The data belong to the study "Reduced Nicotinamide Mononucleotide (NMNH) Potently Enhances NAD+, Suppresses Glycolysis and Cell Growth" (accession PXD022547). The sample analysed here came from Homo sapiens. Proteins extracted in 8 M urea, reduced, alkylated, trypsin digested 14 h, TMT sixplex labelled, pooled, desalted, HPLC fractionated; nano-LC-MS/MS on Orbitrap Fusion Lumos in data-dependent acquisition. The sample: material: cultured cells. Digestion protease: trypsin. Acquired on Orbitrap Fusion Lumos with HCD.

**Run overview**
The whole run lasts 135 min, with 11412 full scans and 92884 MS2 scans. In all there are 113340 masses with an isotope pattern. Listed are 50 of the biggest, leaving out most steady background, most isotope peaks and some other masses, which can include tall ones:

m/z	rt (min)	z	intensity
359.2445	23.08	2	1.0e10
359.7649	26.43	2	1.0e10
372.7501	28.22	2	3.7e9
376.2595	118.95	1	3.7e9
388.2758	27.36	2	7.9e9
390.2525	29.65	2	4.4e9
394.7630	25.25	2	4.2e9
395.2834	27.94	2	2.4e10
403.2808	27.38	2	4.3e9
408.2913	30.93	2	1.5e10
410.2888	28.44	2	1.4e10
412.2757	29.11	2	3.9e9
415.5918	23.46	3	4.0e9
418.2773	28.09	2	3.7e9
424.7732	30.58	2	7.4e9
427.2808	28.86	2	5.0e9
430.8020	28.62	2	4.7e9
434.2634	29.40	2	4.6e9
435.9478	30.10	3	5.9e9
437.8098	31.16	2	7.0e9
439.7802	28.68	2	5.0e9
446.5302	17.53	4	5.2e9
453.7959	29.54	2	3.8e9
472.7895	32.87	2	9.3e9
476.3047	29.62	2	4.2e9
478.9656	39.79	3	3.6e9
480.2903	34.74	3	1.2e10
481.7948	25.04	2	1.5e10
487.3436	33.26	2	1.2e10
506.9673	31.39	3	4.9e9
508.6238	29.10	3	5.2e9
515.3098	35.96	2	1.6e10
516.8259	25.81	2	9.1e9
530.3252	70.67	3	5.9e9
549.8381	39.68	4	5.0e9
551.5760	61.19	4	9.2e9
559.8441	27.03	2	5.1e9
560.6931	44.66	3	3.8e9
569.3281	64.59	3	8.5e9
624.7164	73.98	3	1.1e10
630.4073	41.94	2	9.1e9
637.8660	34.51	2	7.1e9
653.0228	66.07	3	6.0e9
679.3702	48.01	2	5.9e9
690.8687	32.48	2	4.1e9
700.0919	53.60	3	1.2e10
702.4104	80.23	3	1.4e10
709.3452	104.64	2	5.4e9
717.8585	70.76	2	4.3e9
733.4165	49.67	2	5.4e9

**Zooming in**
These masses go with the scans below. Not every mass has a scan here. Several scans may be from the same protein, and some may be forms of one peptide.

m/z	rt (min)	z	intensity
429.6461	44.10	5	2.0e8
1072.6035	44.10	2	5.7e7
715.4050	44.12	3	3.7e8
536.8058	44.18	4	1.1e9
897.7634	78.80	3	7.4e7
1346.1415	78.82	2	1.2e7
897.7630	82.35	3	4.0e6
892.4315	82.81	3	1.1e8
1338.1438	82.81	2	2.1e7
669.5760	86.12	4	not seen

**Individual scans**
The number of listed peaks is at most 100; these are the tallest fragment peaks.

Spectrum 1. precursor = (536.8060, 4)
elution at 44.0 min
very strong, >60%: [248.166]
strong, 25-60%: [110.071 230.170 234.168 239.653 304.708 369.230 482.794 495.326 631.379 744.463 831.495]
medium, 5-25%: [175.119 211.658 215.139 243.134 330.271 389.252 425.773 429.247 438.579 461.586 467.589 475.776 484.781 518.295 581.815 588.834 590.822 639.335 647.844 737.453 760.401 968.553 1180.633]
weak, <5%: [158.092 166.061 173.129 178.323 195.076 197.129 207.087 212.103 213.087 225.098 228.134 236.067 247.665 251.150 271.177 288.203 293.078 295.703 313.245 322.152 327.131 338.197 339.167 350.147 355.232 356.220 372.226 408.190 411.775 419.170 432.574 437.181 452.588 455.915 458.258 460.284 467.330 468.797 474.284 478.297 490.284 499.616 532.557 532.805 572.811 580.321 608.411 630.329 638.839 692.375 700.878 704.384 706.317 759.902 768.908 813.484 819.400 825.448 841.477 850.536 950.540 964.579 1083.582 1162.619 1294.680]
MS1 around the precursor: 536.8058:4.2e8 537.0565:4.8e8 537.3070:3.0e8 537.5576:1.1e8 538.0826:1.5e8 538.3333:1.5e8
Candidates, best first:
1) [TMT6plex]-KHLEINPDHSIIETLR [0.65]
2) K[TMT6plex]HLEINPDHSIIETLR [0.35]
Fragment annotation (top candidate):
| m/z | ion |
|---|---|
| 110.071 | imm. H |
| 158.092 | y(1)-NH3 |
| 175.119 | y(1) |
| 197.129 | internal TL-H2O |
| 207.087 | internal HS-H2O |
| 212.103 | internal NP |
| 213.087 | internal PD |
| 215.139 | internal TL |
| 225.098 | internal HS |
| 228.134 | internal IN |
| 230.170 | cleaved tag |
| 239.653 | b(2)-NH3^2 |
| 243.134 | internal LE |
| 248.166 | b(2)^2 |
| 251.150 | internal HL |
| 271.177 | y(2)-NH3 |
| 288.203 | y(2) |
| 295.703 | b(3)-H2O^2 |
| 304.708 | b(3)^2 |
| 327.131 | internal NPD |
| 330.271 | a(1) |
| 350.147 | internal PDH |
| 356.220 | internal LEI |
| 369.230 | b(4)^2 |
| 372.226 | y(3)-NH3 |
| 389.252 | y(3) |
| 425.773 | b(5)^2 |
| 437.181 | internal PDHS |
| 438.579 | b(9)^3 |
| 467.330 | a(2) |
| 467.589 | b(10)^3 |
| 474.284 | b(6)-NH3^2 |
| 475.776 | y(8)-H2O^2 |
| 478.297 | b(2)-NH3 |
| 482.794 | b(6)^2 |
| 484.781 | y(8)^2 |
| 495.326 | b(2) |
| 518.295 | y(4) |
| 532.557 | precursor-NH3^4 |
| 532.805 | precursor-NH3^4 iso1 |
| 580.321 | b(8)-NH3^2 |
| 581.815 | y(10)-H2O^2 |
| 588.834 | b(8)^2 |
| 590.822 | y(10)^2 |
| 608.411 | b(3) |
| 631.379 | y(5) |
| 638.839 | y(11)-H2O^2 |
| 639.335 | y(11)-NH3^2 |
| 647.844 | y(11)^2 |
| 700.878 | b(10)^2 |
| 704.384 | y(12)^2 |
| 737.453 | b(4) |
| 744.463 | y(6) |
| 759.902 | y(13)-H2O^2 |
| 760.401 | y(13)-NH3^2 |
| 768.908 | y(13)^2 |
| 813.484 | y(7)-H2O |
| 825.448 | y(14)^2 |
| 831.495 | y(7) |
| 850.536 | b(5) |
| 950.540 | y(8)-H2O |
| 964.579 | b(6) |
| 968.553 | y(8) |
| 1083.582 | y(9) |
| 1162.619 | y(10)-H2O |
| 1180.633 | y(10) |
| 1294.680 | y(11) |

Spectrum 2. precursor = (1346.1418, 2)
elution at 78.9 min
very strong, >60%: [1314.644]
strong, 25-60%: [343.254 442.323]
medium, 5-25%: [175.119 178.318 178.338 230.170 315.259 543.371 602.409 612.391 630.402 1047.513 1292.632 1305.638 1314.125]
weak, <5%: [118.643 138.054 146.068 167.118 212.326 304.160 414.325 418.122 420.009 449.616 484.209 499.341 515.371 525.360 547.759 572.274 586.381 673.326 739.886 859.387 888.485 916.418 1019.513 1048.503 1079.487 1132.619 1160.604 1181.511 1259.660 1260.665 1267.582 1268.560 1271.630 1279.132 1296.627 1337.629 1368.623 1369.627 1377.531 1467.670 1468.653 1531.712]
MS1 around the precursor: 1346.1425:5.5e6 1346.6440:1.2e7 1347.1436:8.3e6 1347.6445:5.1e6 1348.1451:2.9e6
Candidates, best first:
1) [TMT6plex]-LVTSPC[Carbamidomethyl]C[Carbamidomethyl]IVTSTYGWTANM[Oxidation]ER [0.90]
Fragment annotation:
| m/z | ion |
|---|---|
| 175.119 | y(1) |
| 230.170 | cleaved tag |
| 304.160 | y(2) |
| 315.259 | a(1) |
| 343.254 | b(1) |
| 414.325 | a(2) |
| 418.122 | internal PC[Carbamidomethyl]C[Carbamidomethyl] |
| 442.323 | b(2) |
| 515.371 | a(3) |
| 525.360 | b(3)-H2O |
| 543.371 | b(3) |
| 572.274 | y(5)-CH4SO |
| 602.409 | a(4) |
| 612.391 | b(4)-H2O |
| 630.402 | b(4) |
| 673.326 | y(6)-CH4SO |
| 1047.513 | b(7) |
| 1079.487 | y(9)-CH4SO |
| 1160.604 | b(8) |
| 1259.660 | b(9) |
| 1260.665 | b(9) iso1 |
| 1337.629 | precursor-NH3^2 |
| 1368.623 | y(12)-CH4SO |
| 1369.627 | y(12)-CH4SO iso1 |

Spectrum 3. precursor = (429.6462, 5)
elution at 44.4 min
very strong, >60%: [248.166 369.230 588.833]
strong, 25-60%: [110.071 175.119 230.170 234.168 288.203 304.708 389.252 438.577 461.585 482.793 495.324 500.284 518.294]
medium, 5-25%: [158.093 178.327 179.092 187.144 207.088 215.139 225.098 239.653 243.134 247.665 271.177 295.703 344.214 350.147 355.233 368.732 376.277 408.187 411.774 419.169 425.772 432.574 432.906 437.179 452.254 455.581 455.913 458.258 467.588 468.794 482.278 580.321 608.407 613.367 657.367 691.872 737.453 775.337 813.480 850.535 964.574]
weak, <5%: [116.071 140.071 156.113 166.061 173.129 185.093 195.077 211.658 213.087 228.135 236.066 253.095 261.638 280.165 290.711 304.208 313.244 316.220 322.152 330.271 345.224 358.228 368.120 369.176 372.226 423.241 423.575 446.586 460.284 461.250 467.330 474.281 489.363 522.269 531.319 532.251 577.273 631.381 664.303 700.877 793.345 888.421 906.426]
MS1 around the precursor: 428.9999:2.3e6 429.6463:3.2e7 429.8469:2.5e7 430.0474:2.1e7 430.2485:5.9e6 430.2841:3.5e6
Candidates, best first:
1) [TMT6plex]-KHLEINPDHSIIETLR [0.55]
2) K[TMT6plex]HLEINPDHSIIETLR [0.40]
Fragment annotation (top candidate):
| m/z | ion |
|---|---|
| 110.071 | imm. H |
| 158.093 | y(1)-NH3 |
| 175.119 | y(1) |
| 185.093 | internal PD-CO |
| 187.144 | internal TL-CO |
| 207.088 | internal HS-H2O |
| 213.087 | internal PD |
| 215.139 | internal TL |
| 225.098 | internal HS |
| 228.135 | internal IN |
| 230.170 | cleaved tag |
| 239.653 | b(2)-NH3^2 |
| 243.134 | internal LE |
| 248.166 | b(2)^2 |
| 253.095 | internal DH |
| 271.177 | y(2)-NH3 |
| 288.203 | y(2) |
| 295.703 | b(3)-H2O^2 |
| 304.708 | b(3)^2 |
| 330.271 | a(1) |
| 350.147 | internal PDH |
| 369.230 | b(4)^2 |
| 372.226 | y(3)-NH3 |
| 389.252 | y(3) |
| 425.772 | b(5)^2 |
| 437.179 | internal PDHS |
| 438.577 | b(9)^3 |
| 467.330 | a(2) |
| 467.588 | b(10)^3 |
| 474.281 | b(6)-NH3^2 |
| 482.793 | b(6)^2 |
| 495.324 | b(2) |
| 500.284 | y(4)-H2O |
| 518.294 | y(4) |
| 531.319 | b(7)^2 |
| 580.321 | b(8)-NH3^2 |
| 588.833 | b(8)^2 |
| 608.407 | b(3) |
| 613.367 | y(5)-H2O |
| 631.381 | y(5) |
| 657.367 | b(9)^2 |
| 691.872 | b(10)-H2O^2 |
| 700.877 | b(10)^2 |
| 737.453 | b(4) |
| 813.480 | y(7)-H2O |
| 850.535 | b(5) |
| 964.574 | b(6) |

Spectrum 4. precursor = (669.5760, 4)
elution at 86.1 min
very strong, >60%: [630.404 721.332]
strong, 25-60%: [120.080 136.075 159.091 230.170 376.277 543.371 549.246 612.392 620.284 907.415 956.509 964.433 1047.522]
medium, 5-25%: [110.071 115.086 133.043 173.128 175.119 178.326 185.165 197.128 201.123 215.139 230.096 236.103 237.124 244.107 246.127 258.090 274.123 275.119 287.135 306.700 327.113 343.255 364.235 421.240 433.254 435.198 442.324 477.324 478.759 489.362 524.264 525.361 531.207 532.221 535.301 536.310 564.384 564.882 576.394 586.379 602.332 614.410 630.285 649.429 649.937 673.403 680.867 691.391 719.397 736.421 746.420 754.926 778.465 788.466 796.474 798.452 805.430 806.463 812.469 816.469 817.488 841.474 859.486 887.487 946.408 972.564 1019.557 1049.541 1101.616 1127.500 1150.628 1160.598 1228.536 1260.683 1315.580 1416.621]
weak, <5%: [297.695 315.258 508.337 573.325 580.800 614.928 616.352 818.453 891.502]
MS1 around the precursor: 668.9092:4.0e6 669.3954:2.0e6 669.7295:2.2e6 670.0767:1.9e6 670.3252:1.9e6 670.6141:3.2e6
Against scan 2, the neutral mass is about 15.99 Da lighter. Shared peaks include that scan's b(1), b(2), b(3), b(4), b(7), b(8) and y(1).
Candidates, best first:
1) [TMT6plex]-LVTSPC[Carbamidomethyl]C[Carbamidomethyl]IVTSTYGWTANMER [0.99]
Fragment annotation:
| m/z | ion |
|---|---|
| 133.043 | imm. C(cam) |
| 136.075 | imm. Y |
| 159.091 | imm. W |
| 173.128 | internal VT-CO |
| 175.119 | y(1) |
| 201.123 | internal VT |
| 230.096 | internal PC[Carbamidomethyl]-CO |
| 230.170 | cleaved tag |
| 244.107 | internal GW |
| 246.127 | internal C[Carbamidomethyl]I-CO |
| 258.090 | internal PC[Carbamidomethyl] |
| 274.123 | internal C[Carbamidomethyl]I |
| 287.135 | y(2)-NH3 |
| 315.258 | a(1) |
| 343.255 | b(1) |
| 435.198 | y(3) |
| 442.324 | b(2) |
| 525.361 | b(3)-H2O |
| 531.207 | internal PC[Carbamidomethyl]C[Carbamidomethyl]I |
| 532.221 | y(4)-NH3 |
| 543.371 | b(3) |
| 549.246 | y(4) |
| 612.392 | b(4)-H2O |
| 620.284 | y(5) |
| 630.404 | b(4) |
| 721.332 | y(6) |
| 887.487 | b(6) |
| 907.415 | y(7) |
| 964.433 | y(8) |
| 1047.522 | b(7) |
| 1127.500 | y(9) |
| 1160.598 | b(8) |
| 1228.536 | y(10) |
| 1315.580 | y(11) |
| 1416.621 | y(12) |

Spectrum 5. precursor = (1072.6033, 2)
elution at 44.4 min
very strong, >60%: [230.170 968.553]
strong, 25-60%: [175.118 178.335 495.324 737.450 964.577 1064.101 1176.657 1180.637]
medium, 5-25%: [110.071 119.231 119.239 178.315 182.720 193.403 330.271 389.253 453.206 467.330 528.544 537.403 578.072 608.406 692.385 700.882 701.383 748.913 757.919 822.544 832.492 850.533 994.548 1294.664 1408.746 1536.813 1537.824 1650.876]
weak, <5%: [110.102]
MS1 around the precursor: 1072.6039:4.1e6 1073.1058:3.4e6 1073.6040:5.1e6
Candidates, best first:
1) K[TMT6plex]HLEINPDHSIIETLR [0.70]
2) [TMT6plex]-KHLEINPDHSIIETLR [0.30]
Fragment annotation (top candidate):
| m/z | ion |
|---|---|
| 110.071 | imm. H |
| 175.118 | y(1) |
| 230.170 | cleaved tag |
| 330.271 | a(1) |
| 389.253 | y(3) |
| 453.206 | internal DHSI |
| 467.330 | a(2) |
| 495.324 | b(2) |
| 608.406 | b(3) |
| 700.882 | b(10)^2 |
| 701.383 | b(10)^2 iso1 |
| 737.450 | b(4) |
| 748.913 | b(11)-NH3^2 |
| 822.544 | a(5) |
| 850.533 | b(5) |
| 964.577 | b(6) |
| 968.553 | y(8) |
| 1064.101 | precursor-NH3^2 |
| 1176.657 | b(8) |
| 1180.637 | y(10) |
| 1294.664 | y(11) |
| 1536.813 | y(13) |
| 1537.824 | y(13) iso1 |

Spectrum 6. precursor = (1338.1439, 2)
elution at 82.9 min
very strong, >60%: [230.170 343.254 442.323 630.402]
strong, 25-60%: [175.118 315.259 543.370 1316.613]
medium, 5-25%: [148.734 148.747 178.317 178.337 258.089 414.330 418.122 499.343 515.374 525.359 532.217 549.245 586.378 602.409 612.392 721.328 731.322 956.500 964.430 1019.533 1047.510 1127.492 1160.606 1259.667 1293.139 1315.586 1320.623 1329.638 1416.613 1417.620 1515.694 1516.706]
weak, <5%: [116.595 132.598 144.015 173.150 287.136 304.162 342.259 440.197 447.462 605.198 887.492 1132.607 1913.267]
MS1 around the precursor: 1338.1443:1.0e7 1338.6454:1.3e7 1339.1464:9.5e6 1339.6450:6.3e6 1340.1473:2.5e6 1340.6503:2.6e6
The same neutral mass as scan 4, at another charge, but 3 min earlier. Shared peaks include scan 4's b(8), y(1), y(4), y(6), y(8), y(9), y(11) and y(12).
Candidates, best first:
1) [TMT6plex]-LVTSPC[Carbamidomethyl]C[Carbamidomethyl]IVTSTYGWTANMER [0.99]
Fragment annotation:
| m/z | ion |
|---|---|
| 175.118 | y(1) |
| 230.170 | cleaved tag |
| 258.089 | internal PC[Carbamidomethyl] |
| 287.136 | y(2)-NH3 |
| 304.162 | y(2) |
| 315.259 | a(1) |
| 343.254 | b(1) |
| 414.330 | a(2) |
| 418.122 | internal PC[Carbamidomethyl]C[Carbamidomethyl] |
| 442.323 | b(2) |
| 515.374 | a(3) |
| 525.359 | b(3)-H2O |
| 532.217 | y(4)-NH3 |
| 543.370 | b(3) |
| 549.245 | y(4) |
| 602.409 | a(4) |
| 612.392 | b(4)-H2O |
| 630.402 | b(4) |
| 721.328 | y(6) |
| 731.322 | internal PC[Carbamidomethyl]C[Carbamidomethyl]IVT |
| 887.492 | b(6) |
| 964.430 | y(8) |
| 1047.510 | b(7) |
| 1127.492 | y(9) |
| 1132.607 | a(8) |
| 1160.606 | b(8) |
| 1259.667 | b(9) |
| 1315.586 | y(11) |
| 1329.638 | precursor-NH3^2 |
| 1416.613 | y(12) |
| 1417.620 | y(12) iso1 |
| 1515.694 | y(13) |
| 1516.706 | y(13) iso1 |

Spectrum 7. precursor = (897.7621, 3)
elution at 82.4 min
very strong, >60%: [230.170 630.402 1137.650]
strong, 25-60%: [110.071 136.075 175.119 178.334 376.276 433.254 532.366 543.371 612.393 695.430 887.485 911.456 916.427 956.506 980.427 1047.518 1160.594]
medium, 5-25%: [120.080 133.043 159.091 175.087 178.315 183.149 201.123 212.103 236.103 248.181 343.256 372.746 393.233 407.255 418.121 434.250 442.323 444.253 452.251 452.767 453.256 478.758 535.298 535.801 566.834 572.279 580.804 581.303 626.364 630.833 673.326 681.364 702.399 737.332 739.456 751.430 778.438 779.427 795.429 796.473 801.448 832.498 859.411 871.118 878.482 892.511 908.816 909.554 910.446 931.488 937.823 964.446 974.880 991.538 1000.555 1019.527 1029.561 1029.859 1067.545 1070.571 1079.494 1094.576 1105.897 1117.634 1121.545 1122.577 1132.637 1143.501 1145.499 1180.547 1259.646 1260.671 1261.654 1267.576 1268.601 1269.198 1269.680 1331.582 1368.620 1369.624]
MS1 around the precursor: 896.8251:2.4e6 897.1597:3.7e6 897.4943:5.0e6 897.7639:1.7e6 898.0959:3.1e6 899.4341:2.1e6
The same neutral mass as scan 2, at another charge, but 3 min later. Recurring here: scan 2's b(1), b(2), b(3), b(4), b(7), b(8) and y(1).
Candidates, best first:
1) [TMT6plex]-LVTSPC[Carbamidomethyl]C[Carbamidomethyl]IVTSTYGWTANM[Oxidation]ER [0.99]
Fragment annotation:
| m/z | ion |
|---|---|
| 133.043 | imm. C(cam) |
| 136.075 | imm. Y |
| 159.091 | imm. W |
| 175.119 | y(1) |
| 230.170 | cleaved tag |
| 343.256 | b(1) |
| 418.121 | internal PC[Carbamidomethyl]C[Carbamidomethyl] |
| 442.323 | b(2) |
| 543.371 | b(3) |
| 572.279 | y(5)-CH4SO |
| 612.393 | b(4)-H2O |
| 630.402 | b(4) |
| 673.326 | y(6)-CH4SO |
| 737.332 | y(6) |
| 859.411 | y(7)-CH4SO |
| 887.485 | b(6) |
| 916.427 | y(8)-CH4SO |
| 980.427 | y(8) |
| 1019.527 | a(7) |
| 1047.518 | b(7) |
| 1079.494 | y(9)-CH4SO |
| 1143.501 | y(9) |
| 1160.594 | b(8) |
| 1180.547 | y(10)-CH4SO |
| 1267.576 | y(11)-CH4SO |
| 1331.582 | y(11) |
| 1368.620 | y(12)-CH4SO |
| 1369.624 | y(12)-CH4SO iso1 |

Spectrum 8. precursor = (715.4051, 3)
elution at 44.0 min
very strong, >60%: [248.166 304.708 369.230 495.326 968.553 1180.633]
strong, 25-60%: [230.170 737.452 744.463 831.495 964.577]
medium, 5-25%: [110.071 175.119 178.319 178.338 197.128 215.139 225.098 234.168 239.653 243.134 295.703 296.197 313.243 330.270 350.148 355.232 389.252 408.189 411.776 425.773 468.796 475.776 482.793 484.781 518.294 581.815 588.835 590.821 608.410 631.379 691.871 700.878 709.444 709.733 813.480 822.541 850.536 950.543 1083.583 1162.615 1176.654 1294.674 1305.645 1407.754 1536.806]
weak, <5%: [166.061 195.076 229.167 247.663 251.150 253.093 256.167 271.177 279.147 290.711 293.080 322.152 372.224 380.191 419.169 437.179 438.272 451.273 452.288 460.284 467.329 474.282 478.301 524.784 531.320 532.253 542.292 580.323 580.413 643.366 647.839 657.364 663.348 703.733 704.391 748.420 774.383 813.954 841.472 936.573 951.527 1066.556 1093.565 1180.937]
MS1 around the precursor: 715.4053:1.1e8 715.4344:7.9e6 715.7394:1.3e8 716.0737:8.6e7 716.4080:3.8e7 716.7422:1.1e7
Candidates, best first:
1) K[TMT6plex]HLEINPDHSIIETLR [0.50]
2) [TMT6plex]-KHLEINPDHSIIETLR [0.50]
Fragment annotation (top candidate):
| m/z | ion |
|---|---|
| 110.071 | imm. H |
| 175.119 | y(1) |
| 197.128 | internal TL-H2O |
| 215.139 | internal TL |
| 225.098 | internal HS |
| 230.170 | cleaved tag |
| 239.653 | b(2)-NH3^2 |
| 243.134 | internal LE |
| 248.166 | b(2)^2 |
| 251.150 | internal HL |
| 253.093 | internal DH |
| 271.177 | y(2)-NH3 |
| 295.703 | b(3)-H2O^2 |
| 296.197 | b(3)-NH3^2 |
| 304.708 | b(3)^2 |
| 330.270 | a(1) |
| 350.148 | internal PDH |
| 369.230 | b(4)^2 |
| 372.224 | y(3)-NH3 |
| 380.191 | internal HLE |
| 389.252 | y(3) |
| 425.773 | b(5)^2 |
| 437.179 | internal PDHS |
| 467.329 | a(2) |
| 474.282 | b(6)-NH3^2 |
| 475.776 | y(8)-H2O^2 |
| 478.301 | b(2)-NH3 |
| 482.793 | b(6)^2 |
| 484.781 | y(8)^2 |
| 495.326 | b(2) |
| 518.294 | y(4) |
| 531.320 | b(7)^2 |
| 542.292 | y(9)^2 |
| 580.323 | b(8)-NH3^2 |
| 580.413 | a(3) |
| 581.815 | y(10)-H2O^2 |
| 588.835 | b(8)^2 |
| 590.821 | y(10)^2 |
| 608.410 | b(3) |
| 631.379 | y(5) |
| 647.839 | y(11)^2 |
| 657.364 | b(9)^2 |
| 663.348 | internal PDHSII |
| 691.871 | b(10)-H2O^2 |
| 700.878 | b(10)^2 |
| 704.391 | y(12)^2 |
| 709.733 | precursor-NH3^3 |
| 737.452 | b(4) |
| 744.463 | y(6) |
| 748.420 | b(11)-H2O^2 |
| 813.480 | y(7)-H2O |
| 822.541 | a(5) |
| 831.495 | y(7) |
| 850.536 | b(5) |
| 950.543 | y(8)-H2O |
| 951.527 | y(8)-NH3 |
| 964.577 | b(6) |
| 968.553 | y(8) |
| 1066.556 | y(9)-NH3 |
| 1083.583 | y(9) |
| 1162.615 | y(10)-H2O |
| 1176.654 | b(8) |
| 1180.633 | y(10) |
| 1294.674 | y(11) |
| 1407.754 | y(12) |
| 1536.806 | y(13) |

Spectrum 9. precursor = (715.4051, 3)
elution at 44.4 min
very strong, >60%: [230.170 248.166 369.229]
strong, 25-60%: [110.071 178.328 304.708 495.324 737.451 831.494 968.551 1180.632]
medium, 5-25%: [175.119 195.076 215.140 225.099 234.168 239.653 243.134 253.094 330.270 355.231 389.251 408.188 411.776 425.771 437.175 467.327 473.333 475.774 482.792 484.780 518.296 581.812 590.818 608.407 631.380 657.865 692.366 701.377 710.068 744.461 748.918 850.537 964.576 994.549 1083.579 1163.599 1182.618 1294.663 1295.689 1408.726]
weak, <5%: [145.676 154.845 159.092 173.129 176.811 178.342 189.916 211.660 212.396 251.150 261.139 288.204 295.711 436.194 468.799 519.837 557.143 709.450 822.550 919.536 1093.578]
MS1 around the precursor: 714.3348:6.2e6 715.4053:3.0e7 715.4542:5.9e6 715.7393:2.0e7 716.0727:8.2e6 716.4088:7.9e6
Candidates, best first:
1) K[TMT6plex]HLEINPDHSIIETLR [0.80]
2) [TMT6plex]-KHLEINPDHSIIETLR [0.15]
Fragment annotation (top candidate):
| m/z | ion |
|---|---|
| 110.071 | imm. H |
| 175.119 | y(1) |
| 215.140 | internal TL |
| 225.099 | internal HS |
| 230.170 | cleaved tag |
| 239.653 | b(2)-NH3^2 |
| 243.134 | internal LE |
| 248.166 | b(2)^2 |
| 251.150 | internal HL |
| 253.094 | internal DH |
| 288.204 | y(2) |
| 304.708 | b(3)^2 |
| 330.270 | a(1) |
| 369.229 | b(4)^2 |
| 389.251 | y(3) |
| 425.771 | b(5)^2 |
| 437.175 | internal PDHS |
| 467.327 | a(2) |
| 475.774 | y(8)-H2O^2 |
| 482.792 | b(6)^2 |
| 484.780 | y(8)^2 |
| 495.324 | b(2) |
| 518.296 | y(4) |
| 581.812 | y(10)-H2O^2 |
| 590.818 | y(10)^2 |
| 608.407 | b(3) |
| 631.380 | y(5) |
| 692.366 | b(10)-NH3^2 |
| 737.451 | b(4) |
| 744.461 | y(6) |
| 831.494 | y(7) |
| 850.537 | b(5) |
| 964.576 | b(6) |
| 968.551 | y(8) |
| 1083.579 | y(9) |
| 1163.599 | y(10)-NH3 |
| 1180.632 | y(10) |

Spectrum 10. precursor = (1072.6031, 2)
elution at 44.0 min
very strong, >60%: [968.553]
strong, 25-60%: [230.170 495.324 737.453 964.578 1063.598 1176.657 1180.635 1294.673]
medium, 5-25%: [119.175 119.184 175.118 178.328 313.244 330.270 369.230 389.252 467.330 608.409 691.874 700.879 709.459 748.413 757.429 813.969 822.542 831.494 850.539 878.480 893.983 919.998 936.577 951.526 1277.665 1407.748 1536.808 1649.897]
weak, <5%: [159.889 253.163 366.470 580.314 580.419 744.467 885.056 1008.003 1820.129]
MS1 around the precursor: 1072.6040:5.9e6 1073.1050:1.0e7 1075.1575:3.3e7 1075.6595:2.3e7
Candidates, best first:
1) K[TMT6plex]HLEINPDHSIIETLR [0.70]
2) [TMT6plex]-KHLEINPDHSIIETLR [0.30]
Fragment annotation (top candidate):
| m/z | ion |
|---|---|
| 175.118 | y(1) |
| 230.170 | cleaved tag |
| 330.270 | a(1) |
| 389.252 | y(3) |
| 467.330 | a(2) |
| 495.324 | b(2) |
| 580.314 | b(8)-NH3^2 |
| 580.419 | a(3) |
| 608.409 | b(3) |
| 691.874 | b(10)-H2O^2 |
| 700.879 | b(10)^2 |
| 709.459 | a(4) |
| 737.453 | b(4) |
| 744.467 | y(6) |
| 748.413 | b(11)-H2O^2 |
| 757.429 | b(11)^2 |
| 813.969 | b(12)^2 |
| 822.542 | a(5) |
| 831.494 | y(7) |
| 850.539 | b(5) |
| 878.480 | b(13)^2 |
| 893.983 | y(15)^2 |
| 919.998 | b(14)-H2O^2 |
| 951.526 | y(8)-NH3 |
| 964.578 | b(6) |
| 968.553 | y(8) |
| 1063.598 | precursor-H2O^2 |
| 1176.657 | b(8) |
| 1180.635 | y(10) |
| 1277.665 | y(11)-NH3 |
| 1294.673 | y(11) |
| 1407.748 | y(12) |
| 1536.808 | y(13) |
| 1649.897 | y(14) |

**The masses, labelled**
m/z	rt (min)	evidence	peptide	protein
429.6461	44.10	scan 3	[TMT6plex]-KHLEINPDHSIIETLR (site uncertain)	HSP90AA1
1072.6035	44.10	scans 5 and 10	K[TMT6plex]HLEINPDHSIIETLR (site uncertain)	HSP90AA1
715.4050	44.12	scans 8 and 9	K[TMT6plex]HLEINPDHSIIETLR (site uncertain)	HSP90AA1
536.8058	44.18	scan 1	[TMT6plex]-KHLEINPDHSIIETLR (site uncertain)	HSP90AA1
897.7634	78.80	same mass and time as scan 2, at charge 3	[TMT6plex]-LVTSPC[Carbamidomethyl]C[Carbamidomethyl]IVTSTYGWTANM[Oxidation]ER	HSP90AA1
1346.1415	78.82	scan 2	[TMT6plex]-LVTSPC[Carbamidomethyl]C[Carbamidomethyl]IVTSTYGWTANM[Oxidation]ER	HSP90AA1
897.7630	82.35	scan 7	[TMT6plex]-LVTSPC[Carbamidomethyl]C[Carbamidomethyl]IVTSTYGWTANM[Oxidation]ER	HSP90AA1
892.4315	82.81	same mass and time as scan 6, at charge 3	[TMT6plex]-LVTSPC[Carbamidomethyl]C[Carbamidomethyl]IVTSTYGWTANMER	HSP90AA1
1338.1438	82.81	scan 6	[TMT6plex]-LVTSPC[Carbamidomethyl]C[Carbamidomethyl]IVTSTYGWTANMER	HSP90AA1
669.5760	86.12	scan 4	[TMT6plex]-LVTSPC[Carbamidomethyl]C[Carbamidomethyl]IVTSTYGWTANMER	HSP90AA1

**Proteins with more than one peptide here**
- Scans 1, 2, 3, 4, 5, 6, 7, 8, 9 and 10: 2 peptides of Heat shock protein HSP 90-alpha (HSP90AA1, P07900). These scans cover residues 592-612 and 632-647 of its 732 residues.